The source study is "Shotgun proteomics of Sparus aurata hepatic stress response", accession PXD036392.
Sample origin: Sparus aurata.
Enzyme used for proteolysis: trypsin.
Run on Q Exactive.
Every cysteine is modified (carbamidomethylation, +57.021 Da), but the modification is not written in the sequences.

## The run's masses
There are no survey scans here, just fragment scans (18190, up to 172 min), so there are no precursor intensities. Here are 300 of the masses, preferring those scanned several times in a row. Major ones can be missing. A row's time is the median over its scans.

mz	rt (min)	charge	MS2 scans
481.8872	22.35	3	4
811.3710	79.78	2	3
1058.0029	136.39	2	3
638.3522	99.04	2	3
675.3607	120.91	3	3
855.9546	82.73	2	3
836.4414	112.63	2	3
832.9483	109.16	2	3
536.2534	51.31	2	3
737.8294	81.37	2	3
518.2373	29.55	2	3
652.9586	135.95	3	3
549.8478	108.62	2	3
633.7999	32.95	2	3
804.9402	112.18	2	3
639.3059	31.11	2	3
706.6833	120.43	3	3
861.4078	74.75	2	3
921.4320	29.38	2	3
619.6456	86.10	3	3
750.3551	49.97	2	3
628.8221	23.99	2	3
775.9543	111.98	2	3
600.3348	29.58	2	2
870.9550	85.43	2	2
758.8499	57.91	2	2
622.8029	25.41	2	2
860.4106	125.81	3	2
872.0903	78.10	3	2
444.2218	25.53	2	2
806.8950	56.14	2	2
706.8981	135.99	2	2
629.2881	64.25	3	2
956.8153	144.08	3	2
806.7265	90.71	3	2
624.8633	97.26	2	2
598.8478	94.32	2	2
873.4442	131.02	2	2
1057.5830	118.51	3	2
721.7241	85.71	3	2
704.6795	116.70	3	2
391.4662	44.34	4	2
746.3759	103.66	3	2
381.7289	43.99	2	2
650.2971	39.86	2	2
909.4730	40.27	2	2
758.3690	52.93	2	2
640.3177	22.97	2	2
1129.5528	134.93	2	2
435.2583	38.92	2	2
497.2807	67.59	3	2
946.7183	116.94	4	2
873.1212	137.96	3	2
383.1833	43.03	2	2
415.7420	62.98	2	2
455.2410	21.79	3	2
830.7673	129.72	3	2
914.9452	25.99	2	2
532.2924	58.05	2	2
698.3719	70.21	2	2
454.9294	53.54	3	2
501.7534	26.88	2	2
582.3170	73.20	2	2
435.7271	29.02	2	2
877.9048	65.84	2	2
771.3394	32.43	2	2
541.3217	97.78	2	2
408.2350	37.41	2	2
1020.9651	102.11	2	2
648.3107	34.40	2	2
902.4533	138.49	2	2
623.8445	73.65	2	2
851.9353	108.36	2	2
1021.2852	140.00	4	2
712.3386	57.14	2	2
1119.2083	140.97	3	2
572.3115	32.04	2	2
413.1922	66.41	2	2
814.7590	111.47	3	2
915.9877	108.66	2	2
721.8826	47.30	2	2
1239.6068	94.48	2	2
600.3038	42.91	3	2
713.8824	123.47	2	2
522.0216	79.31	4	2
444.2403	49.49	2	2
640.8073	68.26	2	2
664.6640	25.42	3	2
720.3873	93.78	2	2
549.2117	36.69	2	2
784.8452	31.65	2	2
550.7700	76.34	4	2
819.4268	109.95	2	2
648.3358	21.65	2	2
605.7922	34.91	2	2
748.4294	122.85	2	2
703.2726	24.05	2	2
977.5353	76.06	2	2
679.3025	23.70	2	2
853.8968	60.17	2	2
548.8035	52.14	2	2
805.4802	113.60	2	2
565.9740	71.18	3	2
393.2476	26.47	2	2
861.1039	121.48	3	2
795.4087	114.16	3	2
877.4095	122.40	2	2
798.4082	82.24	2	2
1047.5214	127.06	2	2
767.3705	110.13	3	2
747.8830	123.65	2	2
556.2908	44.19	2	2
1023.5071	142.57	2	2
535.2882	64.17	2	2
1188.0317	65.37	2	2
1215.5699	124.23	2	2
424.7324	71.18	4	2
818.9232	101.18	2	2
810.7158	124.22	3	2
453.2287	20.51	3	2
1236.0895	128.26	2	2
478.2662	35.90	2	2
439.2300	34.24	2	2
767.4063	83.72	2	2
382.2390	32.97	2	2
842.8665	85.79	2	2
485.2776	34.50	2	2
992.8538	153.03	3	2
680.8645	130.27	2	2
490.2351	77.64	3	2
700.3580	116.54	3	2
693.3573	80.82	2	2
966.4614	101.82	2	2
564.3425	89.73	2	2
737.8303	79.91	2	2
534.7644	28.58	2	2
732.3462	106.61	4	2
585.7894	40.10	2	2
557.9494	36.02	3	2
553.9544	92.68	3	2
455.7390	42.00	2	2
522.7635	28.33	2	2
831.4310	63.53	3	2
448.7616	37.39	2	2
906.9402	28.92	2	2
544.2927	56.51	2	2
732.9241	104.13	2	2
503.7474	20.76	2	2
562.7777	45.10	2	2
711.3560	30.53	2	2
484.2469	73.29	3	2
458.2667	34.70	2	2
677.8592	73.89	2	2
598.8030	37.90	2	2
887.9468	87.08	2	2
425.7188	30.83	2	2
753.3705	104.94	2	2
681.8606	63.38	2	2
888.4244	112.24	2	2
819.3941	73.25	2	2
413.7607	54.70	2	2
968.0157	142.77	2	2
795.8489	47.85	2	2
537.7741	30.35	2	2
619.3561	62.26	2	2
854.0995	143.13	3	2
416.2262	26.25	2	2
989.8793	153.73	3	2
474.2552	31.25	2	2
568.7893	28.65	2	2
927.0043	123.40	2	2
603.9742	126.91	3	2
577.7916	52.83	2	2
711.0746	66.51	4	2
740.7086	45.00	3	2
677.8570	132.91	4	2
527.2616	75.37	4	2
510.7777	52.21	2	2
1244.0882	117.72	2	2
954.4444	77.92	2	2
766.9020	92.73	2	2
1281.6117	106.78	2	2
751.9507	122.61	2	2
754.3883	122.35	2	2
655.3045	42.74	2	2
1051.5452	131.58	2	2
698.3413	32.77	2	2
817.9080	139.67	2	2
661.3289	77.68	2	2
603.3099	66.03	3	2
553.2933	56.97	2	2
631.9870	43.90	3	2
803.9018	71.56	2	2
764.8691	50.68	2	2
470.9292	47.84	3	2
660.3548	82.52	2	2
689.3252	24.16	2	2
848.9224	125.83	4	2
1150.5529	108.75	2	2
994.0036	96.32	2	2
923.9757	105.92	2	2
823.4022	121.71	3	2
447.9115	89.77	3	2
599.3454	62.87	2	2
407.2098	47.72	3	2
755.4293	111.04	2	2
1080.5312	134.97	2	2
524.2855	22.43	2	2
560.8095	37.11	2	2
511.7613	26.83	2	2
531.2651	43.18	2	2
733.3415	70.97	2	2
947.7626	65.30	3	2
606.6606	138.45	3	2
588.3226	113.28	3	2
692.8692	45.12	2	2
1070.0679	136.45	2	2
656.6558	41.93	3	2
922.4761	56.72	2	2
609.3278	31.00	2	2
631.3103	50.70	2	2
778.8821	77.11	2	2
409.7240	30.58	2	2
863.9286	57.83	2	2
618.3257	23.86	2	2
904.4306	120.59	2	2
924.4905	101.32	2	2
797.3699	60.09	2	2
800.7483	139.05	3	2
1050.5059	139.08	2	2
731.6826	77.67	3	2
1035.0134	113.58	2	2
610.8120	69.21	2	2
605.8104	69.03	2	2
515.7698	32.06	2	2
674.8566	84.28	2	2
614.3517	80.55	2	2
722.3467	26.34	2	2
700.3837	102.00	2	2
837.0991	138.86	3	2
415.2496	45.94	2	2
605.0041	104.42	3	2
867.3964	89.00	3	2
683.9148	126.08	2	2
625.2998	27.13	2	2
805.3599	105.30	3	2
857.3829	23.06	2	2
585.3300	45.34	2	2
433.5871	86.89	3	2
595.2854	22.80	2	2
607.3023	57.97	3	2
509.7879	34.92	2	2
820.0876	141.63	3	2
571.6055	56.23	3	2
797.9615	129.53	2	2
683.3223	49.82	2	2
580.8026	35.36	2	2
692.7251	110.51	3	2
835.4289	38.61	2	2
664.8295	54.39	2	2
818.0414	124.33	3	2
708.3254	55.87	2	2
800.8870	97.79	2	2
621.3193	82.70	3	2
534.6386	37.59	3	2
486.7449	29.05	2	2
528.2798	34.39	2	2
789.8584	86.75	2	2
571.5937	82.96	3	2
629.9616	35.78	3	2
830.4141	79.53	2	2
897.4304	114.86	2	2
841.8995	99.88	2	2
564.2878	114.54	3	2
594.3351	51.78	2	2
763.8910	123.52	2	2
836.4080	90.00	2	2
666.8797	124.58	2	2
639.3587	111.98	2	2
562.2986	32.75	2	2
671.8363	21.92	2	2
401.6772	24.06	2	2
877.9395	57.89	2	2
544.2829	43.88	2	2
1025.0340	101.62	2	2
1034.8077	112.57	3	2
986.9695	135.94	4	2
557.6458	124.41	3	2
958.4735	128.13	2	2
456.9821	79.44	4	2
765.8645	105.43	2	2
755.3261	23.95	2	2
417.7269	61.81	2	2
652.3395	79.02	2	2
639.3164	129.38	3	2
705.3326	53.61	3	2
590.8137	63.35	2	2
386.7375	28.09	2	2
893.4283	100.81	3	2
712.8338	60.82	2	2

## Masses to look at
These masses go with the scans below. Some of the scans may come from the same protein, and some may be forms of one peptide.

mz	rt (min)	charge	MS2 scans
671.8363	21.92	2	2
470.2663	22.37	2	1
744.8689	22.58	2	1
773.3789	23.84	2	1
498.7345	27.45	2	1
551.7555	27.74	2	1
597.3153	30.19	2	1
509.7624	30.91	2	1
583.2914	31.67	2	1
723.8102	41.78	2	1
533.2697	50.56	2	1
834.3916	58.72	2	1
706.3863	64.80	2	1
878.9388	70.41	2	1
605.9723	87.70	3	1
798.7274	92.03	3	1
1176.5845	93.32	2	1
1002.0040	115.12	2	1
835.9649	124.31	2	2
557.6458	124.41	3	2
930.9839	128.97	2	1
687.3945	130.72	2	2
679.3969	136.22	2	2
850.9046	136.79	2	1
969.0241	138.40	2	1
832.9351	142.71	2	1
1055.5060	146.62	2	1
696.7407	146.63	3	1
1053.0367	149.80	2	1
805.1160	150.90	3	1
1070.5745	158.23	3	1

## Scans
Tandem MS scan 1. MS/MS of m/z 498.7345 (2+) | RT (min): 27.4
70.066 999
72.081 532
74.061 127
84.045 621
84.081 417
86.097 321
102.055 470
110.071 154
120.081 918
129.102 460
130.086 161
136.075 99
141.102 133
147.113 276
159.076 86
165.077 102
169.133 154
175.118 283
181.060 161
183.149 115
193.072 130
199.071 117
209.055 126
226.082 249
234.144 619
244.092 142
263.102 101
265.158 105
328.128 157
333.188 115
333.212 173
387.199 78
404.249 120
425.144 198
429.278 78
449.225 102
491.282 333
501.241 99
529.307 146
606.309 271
Ions assigned: 147.113 y_1 +K, 234.144 y_2 +S, 333.212 y_3 +V, 404.249 y_4 +A, 491.282 y_5 +S, 606.309 y_6 +D, 244.092 b_2 +EN, 129.102 y_1-18, 130.086 y_1-17, 226.082 b_2-18, 102.055 a_1, 159.076 internal SA, 263.102 internal FD, 72.081 V immonium, 84.045 E-18 immonium, 84.081 K-17 immonium, 120.081 F immonium
Sequence: ENFDSAVSK
Match probability: 99%
Other candidates: none
Protein: Carnitine O-palmitoyltransferase 2, mitochondrial (CPT2, A0A671UYL3)

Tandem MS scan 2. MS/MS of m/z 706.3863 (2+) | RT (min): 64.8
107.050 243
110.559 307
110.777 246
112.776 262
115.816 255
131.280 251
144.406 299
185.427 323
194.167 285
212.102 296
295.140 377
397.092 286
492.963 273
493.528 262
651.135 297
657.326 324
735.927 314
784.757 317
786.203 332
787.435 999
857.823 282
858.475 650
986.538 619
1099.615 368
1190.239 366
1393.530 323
Ions assigned: 787.435 y_8, 858.475 y_9 +A, 986.538 y_10 +Q, 1099.615 y_11 +L, 212.102 b_2 +NP, 295.140 b_3-18
Sequence: NPTLQAGGINIASR
Match probability: 90%
Other candidates: none
Protein: Claudin 2 (CLDN2, A0A671V8L7)

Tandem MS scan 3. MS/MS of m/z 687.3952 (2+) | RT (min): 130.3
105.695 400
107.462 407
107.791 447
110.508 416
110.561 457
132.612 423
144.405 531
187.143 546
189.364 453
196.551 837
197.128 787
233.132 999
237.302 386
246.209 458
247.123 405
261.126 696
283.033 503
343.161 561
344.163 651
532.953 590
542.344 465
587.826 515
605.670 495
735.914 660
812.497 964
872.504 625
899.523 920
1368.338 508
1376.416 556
Ions assigned: 812.497 y_8, 899.523 y_9 +S, 261.126 b_2 +M(+15.99)L, 197.128 b_2-64, 344.163 b_3-18, 233.132 a_2
Sequence: M(+15.99)LTLSGPLSIIGR
Match probability: 90%
Other candidates: none
Protein: Superoxide dismutase [Cu-Zn] (Cu-Zn-SOD, M9NZV8)

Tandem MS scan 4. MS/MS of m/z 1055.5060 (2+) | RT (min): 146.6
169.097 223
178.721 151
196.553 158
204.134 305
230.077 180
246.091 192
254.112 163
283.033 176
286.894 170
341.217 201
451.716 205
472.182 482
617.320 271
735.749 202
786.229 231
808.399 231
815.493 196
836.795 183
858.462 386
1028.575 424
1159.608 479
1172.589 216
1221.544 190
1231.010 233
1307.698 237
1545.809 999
Ions assigned: 204.134 y_2 +GK, 617.320 y_6, 858.462 y_8 +LQ, 1028.575 y_10 +GL, 1159.608 y_11 +M, 1545.809 y_15, 169.097 internal PA, 230.077 internal DN, 246.091 internal NM
Sequence: GFDNMPAAFMGLLQGENIGK
Match probability: 90%
Other candidates: none
Protein: Prostaglandin reductase 1 (PTGR1, A0A671UGX6)

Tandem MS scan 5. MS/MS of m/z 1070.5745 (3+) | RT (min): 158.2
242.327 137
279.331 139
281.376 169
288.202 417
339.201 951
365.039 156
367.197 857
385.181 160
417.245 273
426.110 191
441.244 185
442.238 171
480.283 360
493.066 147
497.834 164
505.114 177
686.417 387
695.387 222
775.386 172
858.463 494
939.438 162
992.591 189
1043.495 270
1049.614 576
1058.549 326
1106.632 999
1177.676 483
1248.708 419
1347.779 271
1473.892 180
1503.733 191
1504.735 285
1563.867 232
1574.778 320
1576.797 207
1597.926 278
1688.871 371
Ions assigned: 288.202 y_2 +LR, 695.387 y_5 +YLM, 992.591 y_8 +ILA, 1049.614 y_9 +G, 1106.632 y_10 +G, 1177.676 y_11 +A, 1248.708 y_12 +A, 1347.779 y_13 +V, 385.181 internal QQQ, 441.244 internal QQLA
Sequence: ETFFGLDAVQQQLAVGSAVAAGGILAYLMLR
Match probability: 90%
Other candidates: none
Protein: a variant or close relative of Epoxide hydrolase 1 (LOC115596303, A0A671YVR0)

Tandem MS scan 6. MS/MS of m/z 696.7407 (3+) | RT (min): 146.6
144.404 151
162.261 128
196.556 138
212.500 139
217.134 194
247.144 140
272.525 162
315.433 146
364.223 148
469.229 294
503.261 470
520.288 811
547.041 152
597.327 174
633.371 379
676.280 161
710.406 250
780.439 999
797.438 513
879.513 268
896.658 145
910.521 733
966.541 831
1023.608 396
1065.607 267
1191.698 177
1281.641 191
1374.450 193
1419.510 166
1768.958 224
Ions assigned: 520.288 y_4, 633.371 y_5 +I, 780.439 y_6 +F, 879.513 y_7 +V, 966.541 y_8 +S, 1065.607 y_9 +V, 797.438 b_7, 910.521 b_8 +I, 1023.608 b_9 +I, 503.261 y_4-17, 1191.698 b_11-18, 247.144 internal VF, 469.229 internal PEEI
Sequence: TVLKPEEIIVSVFIPFTR
Match probability: 90%
Other candidates: none
Protein: Xanthine dehydrogenase/oxidase (LOC115577014, A0A671YSL1)

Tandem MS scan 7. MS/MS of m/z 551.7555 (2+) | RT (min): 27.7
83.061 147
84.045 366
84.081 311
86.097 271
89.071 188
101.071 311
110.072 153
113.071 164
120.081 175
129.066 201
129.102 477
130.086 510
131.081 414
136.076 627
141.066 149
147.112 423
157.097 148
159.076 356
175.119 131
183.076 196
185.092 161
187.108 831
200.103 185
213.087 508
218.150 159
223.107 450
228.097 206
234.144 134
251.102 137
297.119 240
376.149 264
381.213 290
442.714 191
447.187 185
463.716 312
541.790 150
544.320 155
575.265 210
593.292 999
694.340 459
Ions assigned: 147.112 y_1 +K, 218.150 y_2 +A, 381.213 y_3 +Y, 593.292 y_5 +PD, 694.340 y_6 +T, 159.076 b_2 +AS, 129.102 y_1-18, 130.086 y_1-17, 463.716 y_8-18^2, 141.066 b_2-18, 228.097 b_3-18, 131.081 a_2, 185.092 internal PD-28, 213.087 internal PD, 223.107 internal SY-28, 251.102 internal SY, 376.149 internal PDY, 447.187 internal PDYA, 84.081 K-17 immonium, 136.076 Y immonium
Sequence: ASSYTPDYAK
Match probability: 99%
Other candidates: none
Protein: Bile salt export pump (ABCB11, A0A671Y7U9)

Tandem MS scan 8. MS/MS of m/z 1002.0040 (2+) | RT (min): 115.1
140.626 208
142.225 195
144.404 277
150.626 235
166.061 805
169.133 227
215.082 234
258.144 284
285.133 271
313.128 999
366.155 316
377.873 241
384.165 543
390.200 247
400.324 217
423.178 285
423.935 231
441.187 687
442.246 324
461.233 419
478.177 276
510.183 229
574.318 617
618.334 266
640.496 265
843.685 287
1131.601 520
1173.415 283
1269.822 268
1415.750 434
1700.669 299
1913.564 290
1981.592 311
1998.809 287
Ions assigned: 390.200 y_3 +NEK, 461.233 y_4 +A, 574.318 y_5 +I, 1131.601 y_11, 1415.750 y_14 +GNI, 166.061 b_1 +(+27.99)-H, 313.128 b_2 +F, 384.165 b_3 +A, 441.187 b_4 +G, 258.144 y_2-18, 366.155 b_3-18, 423.178 b_4-18, 285.133 a_2
Sequence: (+27.99)-HFAGFGNISTNAAIIANEK
Match probability: 90%
Other candidates: none
Protein: Ba1 globin, like (HBE1, A0A671UR14)

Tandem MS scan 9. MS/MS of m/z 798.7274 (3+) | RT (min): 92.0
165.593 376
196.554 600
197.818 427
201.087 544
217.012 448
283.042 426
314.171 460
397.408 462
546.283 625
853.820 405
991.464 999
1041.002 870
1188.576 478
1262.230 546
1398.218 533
Ions assigned: 546.283 y_9^2, 991.464 y_17^2, 1041.002 y_18^2 +V, 201.087 b_2 +EA, 314.171 b_3 +I, 1188.576 b_11
Sequence: EAIVTQADNFVDRPYNAVTDR
Match probability: 90%
Other candidates: none
Protein: Cytochrome P450, family 2, subfamily N, polypeptide 13 (LOC115592003, A0A671VYZ4)

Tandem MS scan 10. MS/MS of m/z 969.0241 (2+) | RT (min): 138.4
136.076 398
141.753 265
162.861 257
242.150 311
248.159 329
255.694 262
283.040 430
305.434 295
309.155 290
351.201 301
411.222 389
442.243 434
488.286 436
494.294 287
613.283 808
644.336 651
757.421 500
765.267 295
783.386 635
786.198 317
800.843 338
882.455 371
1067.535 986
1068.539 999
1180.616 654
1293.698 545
Ions assigned: 248.159 y_2 +TK, 411.222 y_3 +Y, 613.283 y_5 +SD, 783.386 y_7 +GL, 882.455 y_8 +V, 1067.535 y_10 +GQ, 1180.616 y_11 +I, 1293.698 y_12 +L, 644.336 b_6, 757.421 b_7 +L, 351.201 b_4-18, 242.150 internal QL, 136.076 Y immonium, 1068.539 y_10 iso1
Sequence: LPTGFQLIGQVGLSDYTK
Match probability: 90%
Other candidates: none
Protein: Glucuronokinase with putative uridyl pyrophosphorylase (gkup, A0A671UCS4)

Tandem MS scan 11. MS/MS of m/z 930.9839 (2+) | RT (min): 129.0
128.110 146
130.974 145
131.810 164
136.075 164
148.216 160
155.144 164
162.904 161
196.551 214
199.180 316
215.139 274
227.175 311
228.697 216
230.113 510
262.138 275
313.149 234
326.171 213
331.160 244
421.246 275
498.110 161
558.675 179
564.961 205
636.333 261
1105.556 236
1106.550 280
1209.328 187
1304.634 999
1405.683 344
Ions assigned: 262.138 y_2 +DK, 636.333 y_5 +QFV, 1304.634 y_11, 1405.683 y_12 +T, 227.175 b_2 +LL, 199.180 a_2, 313.149 internal TQT-18, 326.171 internal PDL, 331.160 internal TQT
Sequence: LLTQTPDLDLDQFVDK
Match probability: 90%
Other candidates: none
Protein: Calnexin (CANX, A0A671UDM8)

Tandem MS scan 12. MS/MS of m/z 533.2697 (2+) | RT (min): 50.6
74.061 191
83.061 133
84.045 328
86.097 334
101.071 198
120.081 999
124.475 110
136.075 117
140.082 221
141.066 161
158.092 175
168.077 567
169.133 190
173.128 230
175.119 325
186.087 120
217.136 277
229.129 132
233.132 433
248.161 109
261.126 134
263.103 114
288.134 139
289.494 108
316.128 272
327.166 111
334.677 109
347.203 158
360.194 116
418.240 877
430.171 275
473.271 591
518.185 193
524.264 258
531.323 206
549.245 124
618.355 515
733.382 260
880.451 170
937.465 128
Ions assigned: 175.119 y_1 +R, 347.203 y_3 +TA, 418.240 y_4 +A, 531.323 y_5 +L, 618.355 y_6 +S, 733.382 y_7 +D, 880.451 y_8 +F, 937.465 y_9 +G, 186.087 b_2 +QG, 229.129 y_2-17, 168.077 b_2-18, 316.128 b_3-17, 430.171 b_4-18, 518.185 b_5-17, 101.071 a_1, 158.092 a_2, 524.264 p-18^2, 263.103 internal FD, 74.061 T immonium, 84.045 Q-17 immonium, 86.097 L/I immonium, 120.081 F immonium
Sequence: QGFDSLATAR
Match probability: 99%
Other candidates: none
Protein: Epoxide hydrolase 1 (LOC115596303, A0A671YVR0)

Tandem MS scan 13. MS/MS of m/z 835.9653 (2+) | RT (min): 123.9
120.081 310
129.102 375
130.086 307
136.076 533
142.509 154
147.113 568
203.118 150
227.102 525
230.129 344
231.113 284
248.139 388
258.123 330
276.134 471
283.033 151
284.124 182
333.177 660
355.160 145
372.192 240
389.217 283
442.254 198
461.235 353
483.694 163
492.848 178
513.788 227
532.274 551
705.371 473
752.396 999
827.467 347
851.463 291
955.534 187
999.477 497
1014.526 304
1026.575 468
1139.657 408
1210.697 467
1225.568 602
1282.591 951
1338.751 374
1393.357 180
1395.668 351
Ions assigned: 147.113 y_1 +K, 333.177 y_3 +GE, 461.235 y_4 +Q, 532.274 y_5 +A, 955.534 b_8, 1026.575 b_9 +A, 513.788 b_9^2, 1139.657 b_10 +L, 1210.697 b_11 +A, 1338.751 b_12 +Q, 129.102 y_1-18, 130.086 y_1-17, 389.217 internal FIQ, 120.081 F immonium
Sequence: APLREFIQALAQGEK
Match probability: 99%
Other candidates: none
Protein: Serine hydroxymethyltransferase (SHMT1, A0A671WIA5)

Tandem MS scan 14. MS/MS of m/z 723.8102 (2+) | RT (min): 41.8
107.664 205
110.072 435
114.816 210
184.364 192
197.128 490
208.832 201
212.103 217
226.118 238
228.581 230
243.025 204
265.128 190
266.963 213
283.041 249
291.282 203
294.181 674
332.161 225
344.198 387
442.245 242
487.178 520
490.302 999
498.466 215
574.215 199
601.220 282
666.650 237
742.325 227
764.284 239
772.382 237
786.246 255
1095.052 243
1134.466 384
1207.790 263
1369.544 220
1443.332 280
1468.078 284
Ions assigned: 487.178 y_4, 601.220 y_5 +N, 764.284 y_6 +Y, 1134.466 y_10, 212.103 b_2 +NP, 110.072 H immonium
Sequence: NPTADALYNHSED
Match probability: 90%
Other candidates: none
Protein: EH-domain containing 4 (ehd4, A0A671V8X3)

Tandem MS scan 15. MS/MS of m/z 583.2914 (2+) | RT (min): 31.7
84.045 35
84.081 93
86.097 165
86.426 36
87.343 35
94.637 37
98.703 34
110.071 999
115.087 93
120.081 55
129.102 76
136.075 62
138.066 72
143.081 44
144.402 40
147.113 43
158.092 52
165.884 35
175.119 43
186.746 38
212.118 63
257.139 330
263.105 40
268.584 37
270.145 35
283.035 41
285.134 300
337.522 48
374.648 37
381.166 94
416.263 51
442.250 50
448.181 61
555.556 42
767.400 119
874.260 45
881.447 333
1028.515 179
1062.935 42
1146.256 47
Ions assigned: 175.119 y_1 +R, 416.263 y_4 +IAG, 767.400 y_7 +SYT, 881.447 y_8 +N, 1028.515 y_9 +F, 285.134 b_2 +HF, 158.092 y_1-17, 381.166 b_3-18, 257.139 a_2, 86.097 L/I immonium, 110.071 H immonium, 120.081 F immonium, 136.075 Y immonium
Sequence: HFNSYTIAGR
Match probability: 99%
Other candidates: none
Protein: ATP synthase membrane subunit k (atp5md, A0A671UAD0)

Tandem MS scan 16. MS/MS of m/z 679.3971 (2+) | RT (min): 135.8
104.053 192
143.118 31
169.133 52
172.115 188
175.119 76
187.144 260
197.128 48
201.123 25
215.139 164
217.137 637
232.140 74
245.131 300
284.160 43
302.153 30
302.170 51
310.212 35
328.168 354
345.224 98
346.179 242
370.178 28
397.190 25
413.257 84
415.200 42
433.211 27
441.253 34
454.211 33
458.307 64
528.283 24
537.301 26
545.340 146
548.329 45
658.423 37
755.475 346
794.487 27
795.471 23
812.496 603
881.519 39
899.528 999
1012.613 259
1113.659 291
Compared with scan 3, the neutral mass is about 16.00 Da lighter. Shared peaks include scan 3's y_8 and y_9. Shifted by that mass: scan 3's b_2 to 245.131.
Ions assigned: 175.119 y_1 +R, 232.140 y_2 +G, 345.224 y_3 +I, 458.307 y_4 +I, 545.340 y_5 +S, 658.423 y_6 +L, 755.475 y_7 +P, 812.496 y_8 +G, 899.528 y_9 +S, 1012.613 y_10 +L, 1113.659 y_11 +T, 245.131 b_2 +ML, 346.179 b_3 +T, 794.487 y_8-18, 795.471 y_8-17, 881.519 y_9-18, 548.329 y_11-18^2, 328.168 b_3-18, 441.253 b_4-18, 528.283 b_5-18, 217.137 a_2, 187.144 internal LT-28, 197.128 internal LT-18, 201.123 internal LS, 215.139 internal LT, 284.160 internal TLS-18, 302.170 internal TLS, 104.053 M immonium
Sequence: MLTLSGPLSIIGR
Match probability: 99%
Other candidates: none
Protein: Superoxide dismutase [Cu-Zn] (Cu-Zn-SOD, M9NZV8)

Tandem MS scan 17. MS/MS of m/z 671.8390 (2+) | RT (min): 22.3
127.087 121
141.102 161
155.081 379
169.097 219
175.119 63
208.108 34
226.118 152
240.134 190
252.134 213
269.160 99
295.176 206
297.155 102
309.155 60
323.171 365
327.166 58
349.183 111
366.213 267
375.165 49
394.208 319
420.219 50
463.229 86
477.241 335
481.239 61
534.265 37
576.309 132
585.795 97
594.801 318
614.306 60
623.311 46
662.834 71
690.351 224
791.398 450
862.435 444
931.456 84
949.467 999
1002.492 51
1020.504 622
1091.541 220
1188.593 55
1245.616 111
Ions assigned: 175.119 y_1 +R, 349.183 y_3 +SS, 477.241 y_4 +Q, 623.311 b_7-18, 662.834 p-18^2
Sequence: QVASSPAQPQSSR
Match probability: 65%
Other candidates: none
Protein: FERM domain containing 4B (FRMD4B, A0A671XBA8), if the peptide is right

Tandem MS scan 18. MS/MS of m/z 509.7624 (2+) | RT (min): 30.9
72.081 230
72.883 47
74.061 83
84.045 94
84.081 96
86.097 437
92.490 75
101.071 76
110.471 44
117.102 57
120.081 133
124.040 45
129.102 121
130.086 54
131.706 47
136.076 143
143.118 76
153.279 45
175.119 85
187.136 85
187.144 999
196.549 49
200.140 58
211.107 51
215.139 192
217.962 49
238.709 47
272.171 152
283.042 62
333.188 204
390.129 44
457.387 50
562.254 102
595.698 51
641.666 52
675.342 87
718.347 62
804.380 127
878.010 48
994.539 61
Ions assigned: 175.119 y_1 +R, 333.188 y_3 +GT, 562.254 y_5 +ND, 675.342 y_6 +L, 804.380 y_7 +E, 215.139 b_2 +TI, 74.061 a_1, 187.144 a_2, 84.045 E-18 immonium, 86.097 L/I immonium
Sequence: TIELNDGTR
Match probability: 99%
Other candidates: none
Protein: Zgc:56622 (zgc:56622, A0A671UQW3)

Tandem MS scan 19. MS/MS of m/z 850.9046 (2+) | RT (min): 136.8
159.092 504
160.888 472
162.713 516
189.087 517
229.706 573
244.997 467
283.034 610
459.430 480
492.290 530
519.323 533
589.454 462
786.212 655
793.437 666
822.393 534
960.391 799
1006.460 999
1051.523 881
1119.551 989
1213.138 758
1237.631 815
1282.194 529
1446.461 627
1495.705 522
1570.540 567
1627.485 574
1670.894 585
Ions assigned: 492.290 y_4, 793.437 y_7 +VAM, 1051.523 y_9 +EE, 1237.631 y_11 +SV, 189.087 b_2 +ST
Sequence: STSGMSVEEVAMGFIR
Match probability: 90%
Other candidates: none
Protein: 5-oxoprolinase, ATP-hydrolysing (OPLAH, A0A671WEW8)

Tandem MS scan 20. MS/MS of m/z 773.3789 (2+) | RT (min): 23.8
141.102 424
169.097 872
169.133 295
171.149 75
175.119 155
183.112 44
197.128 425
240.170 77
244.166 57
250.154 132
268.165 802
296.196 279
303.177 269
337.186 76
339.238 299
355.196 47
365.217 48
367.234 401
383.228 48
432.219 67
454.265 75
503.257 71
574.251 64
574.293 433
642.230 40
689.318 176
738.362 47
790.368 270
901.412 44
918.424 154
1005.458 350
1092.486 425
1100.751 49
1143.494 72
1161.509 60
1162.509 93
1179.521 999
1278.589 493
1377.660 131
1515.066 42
Ions assigned: 175.119 y_1 +R, 303.177 y_2 +Q, 432.219 y_3 +E, 503.257 y_4 +A, 574.293 y_5 +A, 689.318 y_6 +D, 790.368 y_7 +T, 918.424 y_8 +Q, 1005.458 y_9 +S, 1092.486 y_10 +S, 1179.521 y_11 +S, 1278.589 y_12 +V, 1377.660 y_13 +V, 169.097 b_2 +AP, 268.165 b_3 +V, 367.234 b_4 +V, 454.265 b_5 +S, 1161.509 y_11-18, 250.154 b_3-18, 141.102 a_2, 240.170 a_3, 339.238 a_4, 169.133 internal PV-28, 197.128 internal PV, 296.196 internal PVV, 383.228 internal PVVS
Sequence: APVVSSSQTDAAEQR
Match probability: 99%
Other candidates: none
Protein: Organic cation transporter-like protein 2 (slc22a18, A0A671VMA1)

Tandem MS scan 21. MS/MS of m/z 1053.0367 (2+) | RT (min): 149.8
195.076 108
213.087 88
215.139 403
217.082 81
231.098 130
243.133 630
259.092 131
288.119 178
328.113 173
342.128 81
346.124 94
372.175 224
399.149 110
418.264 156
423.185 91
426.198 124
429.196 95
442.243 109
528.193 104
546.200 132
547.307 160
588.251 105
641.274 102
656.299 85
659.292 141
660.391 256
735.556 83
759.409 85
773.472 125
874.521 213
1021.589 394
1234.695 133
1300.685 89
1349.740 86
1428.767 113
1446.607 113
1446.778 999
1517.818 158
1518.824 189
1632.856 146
Ions assigned: 418.264 y_4, 547.307 y_5 +E, 660.391 y_6 +L, 773.472 y_7 +I, 874.521 y_8 +T, 1021.589 y_9 +F, 1234.695 y_11 +NV, 1446.778 y_13 +PD, 1517.818 y_14 +A, 759.409 y_14^2, 1632.856 y_15 +D, 243.133 b_2 +LE, 372.175 b_3 +E, 588.251 b_5 +TD, 659.292 b_6 +A, 1428.767 y_13-18, 641.274 b_6-18, 215.139 a_2, 213.087 internal PD, 217.082 internal TD, 231.098 internal ET, 259.092 internal EE, 288.119 internal TDA, 328.113 internal ETD-18, 346.124 internal ETD, 399.149 internal DAPD, 426.198 internal PDNV, 1518.824 y_14 iso1
Sequence: LEETDAPDNVFTILESLAK
Match probability: 99%
Other candidates: none
Protein: Ependymin-like 1 (LOC115570712, A0A671VR30)

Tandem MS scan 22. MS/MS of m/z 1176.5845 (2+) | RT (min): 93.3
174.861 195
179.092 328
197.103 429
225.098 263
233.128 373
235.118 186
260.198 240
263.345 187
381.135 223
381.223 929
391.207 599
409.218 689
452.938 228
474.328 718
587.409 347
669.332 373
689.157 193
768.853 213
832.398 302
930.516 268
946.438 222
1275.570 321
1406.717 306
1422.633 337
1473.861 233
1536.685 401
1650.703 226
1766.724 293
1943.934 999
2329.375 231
Ions assigned: 260.198 y_2 +LK, 474.328 y_4 +TL, 587.409 y_5 +I, 930.516 y_8 +NND, 1406.717 y_12, 1943.934 y_16, 409.218 b_4, 669.332 b_6 +PY, 832.398 b_7 +Y, 946.438 b_8 +N, 1275.570 b_11 +SQN, 1422.633 b_12 +F, 1536.685 b_13 +N, 768.853 b_13^2, 1650.703 b_14 +N, 391.207 b_4-18, 381.223 a_4, 197.103 internal SH-28, 225.098 internal SH, 235.118 internal HP
Sequence: AISHPYYNSQNFNNDITLLK
Match probability: 99%
Other candidates: none
Protein: chymotrypsin (CHTRI, Q0GYP6)

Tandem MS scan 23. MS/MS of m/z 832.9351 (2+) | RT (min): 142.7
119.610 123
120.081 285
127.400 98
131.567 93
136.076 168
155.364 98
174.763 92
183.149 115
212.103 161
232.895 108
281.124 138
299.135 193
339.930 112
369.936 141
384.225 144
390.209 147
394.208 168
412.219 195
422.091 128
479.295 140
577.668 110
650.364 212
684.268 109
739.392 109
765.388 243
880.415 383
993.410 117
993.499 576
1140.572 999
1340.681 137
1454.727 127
Ions assigned: 390.209 y_4, 650.364 y_6 +FL, 765.388 y_7 +D, 880.415 y_8 +D, 993.499 y_9 +I, 1140.572 y_10 +F, 1340.681 y_12 +SI, 1454.727 y_13 +N, 412.219 b_4, 394.208 b_4-18, 183.149 a_2, 384.225 a_4, 212.103 internal PN, 281.124 internal PNS-18, 299.135 internal PNS, 120.081 F immonium
Sequence: IPNSIFIDDFLASGR
Match probability: 99%
Other candidates: none
Protein: Acetoacetyl-CoA synthetase (AACS, A0A671VLG2)

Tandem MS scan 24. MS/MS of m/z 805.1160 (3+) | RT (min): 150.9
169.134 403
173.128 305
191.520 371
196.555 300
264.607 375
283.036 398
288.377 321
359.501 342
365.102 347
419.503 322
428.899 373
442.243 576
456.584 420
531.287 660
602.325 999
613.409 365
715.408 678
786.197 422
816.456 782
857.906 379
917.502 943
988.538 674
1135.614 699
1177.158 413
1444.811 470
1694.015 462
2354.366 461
Ions assigned: 531.287 y_4, 602.325 y_5 +A, 715.408 y_6 +I, 816.456 y_7 +T, 917.502 y_8 +T, 988.538 y_9 +A, 1135.614 y_10 +F, 1444.811 y_13 +PVL, 173.128 a_2
Sequence: SLIGIVEQEPVLFATTIAENIR
Match probability: 90%
Other candidates: none
Protein: Bile salt export pump (ABCB11, A0A671Y7U9)

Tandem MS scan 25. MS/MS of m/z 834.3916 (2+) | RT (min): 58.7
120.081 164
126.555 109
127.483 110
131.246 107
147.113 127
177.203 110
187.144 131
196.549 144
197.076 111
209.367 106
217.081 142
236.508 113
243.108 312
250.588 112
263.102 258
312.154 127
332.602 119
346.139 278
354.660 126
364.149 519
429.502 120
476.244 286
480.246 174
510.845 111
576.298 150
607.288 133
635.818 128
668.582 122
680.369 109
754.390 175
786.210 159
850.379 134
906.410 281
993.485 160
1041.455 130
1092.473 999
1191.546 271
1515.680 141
Ions assigned: 147.113 y_1 +K, 476.244 y_5, 607.288 y_6 +M, 906.410 y_10, 1092.473 y_12 +GE, 1191.546 y_13 +V, 263.102 b_2 +FD, 364.149 b_3 +T, 576.298 b_5 +LV, 346.139 b_3-18, 217.081 internal DT, 243.108 internal GGQ, 120.081 F immonium
Sequence: FDTLVGEGGGQMSGGQK
Match probability: 99%
Other candidates: none
Protein: Bile salt export pump (ABCB11, A0A671Y7U9)

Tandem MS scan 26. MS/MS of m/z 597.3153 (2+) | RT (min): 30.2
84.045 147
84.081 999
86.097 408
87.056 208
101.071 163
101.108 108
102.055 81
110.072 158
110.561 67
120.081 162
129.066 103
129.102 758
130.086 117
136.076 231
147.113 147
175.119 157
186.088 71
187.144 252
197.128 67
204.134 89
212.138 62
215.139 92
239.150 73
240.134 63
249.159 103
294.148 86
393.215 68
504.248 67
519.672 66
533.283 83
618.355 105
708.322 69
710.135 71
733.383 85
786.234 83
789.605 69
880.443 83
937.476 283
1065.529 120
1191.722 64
Compared with scan 12, the neutral mass is about 128.09 Da heavier. Recurring here: scan 12's y_1, y_6, y_7, y_8 and y_9.
Ions assigned: 175.119 y_1 +R, 618.355 y_6, 733.383 y_7 +D, 880.443 y_8 +F, 937.476 y_9 +G, 1065.529 y_10 +Q, 239.150 b_2-18, 240.134 b_2-17, 101.108 a_1, 84.045 Q-17 immonium, 84.081 K-17 immonium, 86.097 L/I immonium, 101.071 Q immonium, 120.081 F immonium
Sequence: KQGFDSLATAR
Match probability: 99%
Other candidates: none
Protein: Epoxide hydrolase 1 (LOC115596303, A0A671YVR0)

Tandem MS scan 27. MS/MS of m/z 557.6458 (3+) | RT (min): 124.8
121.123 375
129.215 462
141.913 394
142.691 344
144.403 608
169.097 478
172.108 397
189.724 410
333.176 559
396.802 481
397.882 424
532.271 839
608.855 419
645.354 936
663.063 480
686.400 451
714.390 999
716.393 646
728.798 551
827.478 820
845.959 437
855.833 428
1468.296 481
Ions assigned: 333.176 y_3 +GEK, 532.271 y_5 +AQ, 645.354 y_6 +L, 716.393 y_7 +A, 169.097 b_2 +AP, 714.390 b_6, 827.478 b_7 +I, 686.400 a_6
Sequence: APLREFIQALAQGEK
Match probability: 99%
Other candidates: none
Protein: Serine hydroxymethyltransferase (SHMT1, A0A671WIA5)

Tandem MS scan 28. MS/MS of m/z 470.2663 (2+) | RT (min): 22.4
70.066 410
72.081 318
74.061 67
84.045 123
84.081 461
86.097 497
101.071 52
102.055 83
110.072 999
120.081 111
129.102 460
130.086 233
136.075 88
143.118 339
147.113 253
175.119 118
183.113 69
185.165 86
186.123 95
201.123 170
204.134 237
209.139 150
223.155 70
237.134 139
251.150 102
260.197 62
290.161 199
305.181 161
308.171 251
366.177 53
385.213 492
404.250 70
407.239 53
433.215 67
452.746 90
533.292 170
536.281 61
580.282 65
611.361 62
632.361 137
Ions assigned: 147.113 y_1 +K, 204.134 y_2 +G, 305.181 y_3 +T, 404.250 y_4 +V, 533.292 y_5 +E, 632.361 y_6 +V, 385.213 y_7^2 +H, 308.171 b_3 +GIH, 407.239 b_4 +V, 536.281 b_5 +E, 129.102 y_1-18, 130.086 y_1-17, 186.123 y_2-18, 290.161 b_3-18, 143.118 a_2, 183.113 internal VT-18, 201.123 internal VT, 209.139 internal HV-28, 223.155 internal IH-28, 237.134 internal HV, 251.150 internal IH, 366.177 internal HVE, 72.081 V immonium, 74.061 T immonium, 84.045 E-18 immonium, 84.081 K-17 immonium, 86.097 L/I immonium, 102.055 E immonium, 110.072 H immonium
Sequence: GIHVEVTGK
Match probability: 99%
Other candidates: none
Protein: Electron transfer flavoprotein subunit beta (ETFB, A0A671Y1S7)

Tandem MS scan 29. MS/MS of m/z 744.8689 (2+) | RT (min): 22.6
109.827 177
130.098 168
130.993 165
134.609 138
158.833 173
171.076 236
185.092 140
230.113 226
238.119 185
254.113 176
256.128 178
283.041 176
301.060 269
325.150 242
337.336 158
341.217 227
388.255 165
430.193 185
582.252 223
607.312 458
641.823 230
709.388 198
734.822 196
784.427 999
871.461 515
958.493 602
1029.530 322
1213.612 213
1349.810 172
Ions assigned: 388.255 y_3 +LQK, 784.427 y_8, 871.461 y_9 +S, 958.493 y_10 +S, 1029.530 y_11 +A, 1213.612 y_13 +PS, 607.312 y_13^2, 641.823 y_14-18^2, 171.076 b_2-18, 185.092 internal SP, 238.119 internal PSA-18, 256.128 internal PSA, 430.193 internal PSASS
Sequence: TSSPSASSPGGNALQK
Match probability: 90%
Other candidates: none
Protein: SURP and G-patch domain containing 1 (SUGP1, A0A671WWN5)

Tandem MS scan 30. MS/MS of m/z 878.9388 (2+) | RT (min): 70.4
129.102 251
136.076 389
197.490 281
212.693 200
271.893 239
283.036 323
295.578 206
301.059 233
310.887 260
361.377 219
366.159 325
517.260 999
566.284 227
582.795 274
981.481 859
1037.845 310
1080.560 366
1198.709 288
Ions assigned: 517.260 y_5, 981.481 y_9, 1080.560 y_10 +V, 129.102 y_1-18, 366.159 internal PMH
Sequence: QLSNSFVPMHVPSDAK
Match probability: 60%
Other candidates: none
Protein: Ependymin-like 1 (LOC115570712, A0A671VR30), if the peptide is right

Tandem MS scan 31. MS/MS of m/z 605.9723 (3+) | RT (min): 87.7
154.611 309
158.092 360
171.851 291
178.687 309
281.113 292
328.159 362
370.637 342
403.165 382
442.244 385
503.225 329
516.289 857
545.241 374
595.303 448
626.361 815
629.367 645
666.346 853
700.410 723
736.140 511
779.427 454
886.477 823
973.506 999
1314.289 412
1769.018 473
Ions assigned: 516.289 y_4, 629.367 y_5 +L, 700.410 y_6 +A, 886.477 y_8 +GE, 973.506 y_9 +S, 403.165 b_4, 545.241 b_6 +AA, 158.092 y_1-17, 328.159 internal AAGQ
Sequence: AAMEAAGQISGEALNNIR
Match probability: 90%
Other candidates: none
Protein: Bile salt export pump (ABCB11, A0A671Y7U9)

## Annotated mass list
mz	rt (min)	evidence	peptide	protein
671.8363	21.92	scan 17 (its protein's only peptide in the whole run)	QVASSPAQPQSSR (uncertain)	FRMD4B, if the peptide is right (rests on one peptide)
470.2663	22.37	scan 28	GIHVEVTGK	ETFB
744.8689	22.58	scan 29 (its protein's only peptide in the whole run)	TSSPSASSPGGNALQK	SUGP1 (rests on one peptide)
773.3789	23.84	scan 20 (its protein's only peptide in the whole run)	APVVSSSQTDAAEQR	slc22a18 (rests on one peptide)
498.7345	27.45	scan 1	ENFDSAVSK	CPT2
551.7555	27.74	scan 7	ASSYTPDYAK	ABCB11
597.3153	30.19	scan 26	KQGFDSLATAR	Epoxide hydrolase 1 (A0A671YVR0)
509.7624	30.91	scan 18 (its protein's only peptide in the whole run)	TIELNDGTR	Zgc:56622 (A0A671UQW3) (rests on one peptide)
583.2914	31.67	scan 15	HFNSYTIAGR	atp5md
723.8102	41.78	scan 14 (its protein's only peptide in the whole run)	NPTADALYNHSED	ehd4 (rests on one peptide)
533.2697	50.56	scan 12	QGFDSLATAR	Epoxide hydrolase 1 (A0A671YVR0)
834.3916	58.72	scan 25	FDTLVGEGGGQMSGGQK	ABCB11
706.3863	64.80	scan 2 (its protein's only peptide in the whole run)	NPTLQAGGINIASR	CLDN2 (rests on one peptide)
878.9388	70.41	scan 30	QLSNSFVPMHVPSDAK (uncertain)	Ependymin-like 1 (A0A671VR30), if the peptide is right
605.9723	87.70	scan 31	AAMEAAGQISGEALNNIR	ABCB11
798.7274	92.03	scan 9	EAIVTQADNFVDRPYNAVTDR	Cytochrome P450, family 2, subfamily N, polypeptide 13 (A0A671VYZ4)
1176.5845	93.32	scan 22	AISHPYYNSQNFNNDITLLK	CHTRI
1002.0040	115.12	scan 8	(+27.99)-HFAGFGNISTNAAIIANEK	HBE1
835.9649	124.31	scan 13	APLREFIQALAQGEK	SHMT1
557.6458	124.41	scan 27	APLREFIQALAQGEK	SHMT1
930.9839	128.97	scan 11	LLTQTPDLDLDQFVDK	CANX
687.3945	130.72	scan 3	M(+15.99)LTLSGPLSIIGR	Cu-Zn-SOD
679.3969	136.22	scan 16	MLTLSGPLSIIGR	Cu-Zn-SOD
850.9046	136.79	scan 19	STSGMSVEEVAMGFIR	OPLAH
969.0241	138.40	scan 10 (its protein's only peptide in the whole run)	LPTGFQLIGQVGLSDYTK	gkup (rests on one peptide)
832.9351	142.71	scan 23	IPNSIFIDDFLASGR	AACS
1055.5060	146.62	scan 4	GFDNMPAAFMGLLQGENIGK	PTGR1
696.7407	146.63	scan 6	TVLKPEEIIVSVFIPFTR	Xanthine dehydrogenase/oxidase (A0A671YSL1)
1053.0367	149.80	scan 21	LEETDAPDNVFTILESLAK	Ependymin-like 1 (A0A671VR30)
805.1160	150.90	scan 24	SLIGIVEQEPVLFATTIAENIR	ABCB11
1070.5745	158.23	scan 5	ETFFGLDAVQQQLAVGSAVAAGGILAYLMLR	a variant or close relative of Epoxide hydrolase 1 (A0A671YVR0)

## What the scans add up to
- Scans 5, 12 and 26: 3 peptides of Epoxide hydrolase 1 (LOC115596303, A0A671YVR0) or of its close relatives.
- Scans 7, 24, 25 and 31: 4 peptides of Bile salt export pump (ABCB11, A0A671Y7U9). These scans cover residues 521-542, 573-589, 963-980 and 1066-1075 of its 1353 residues.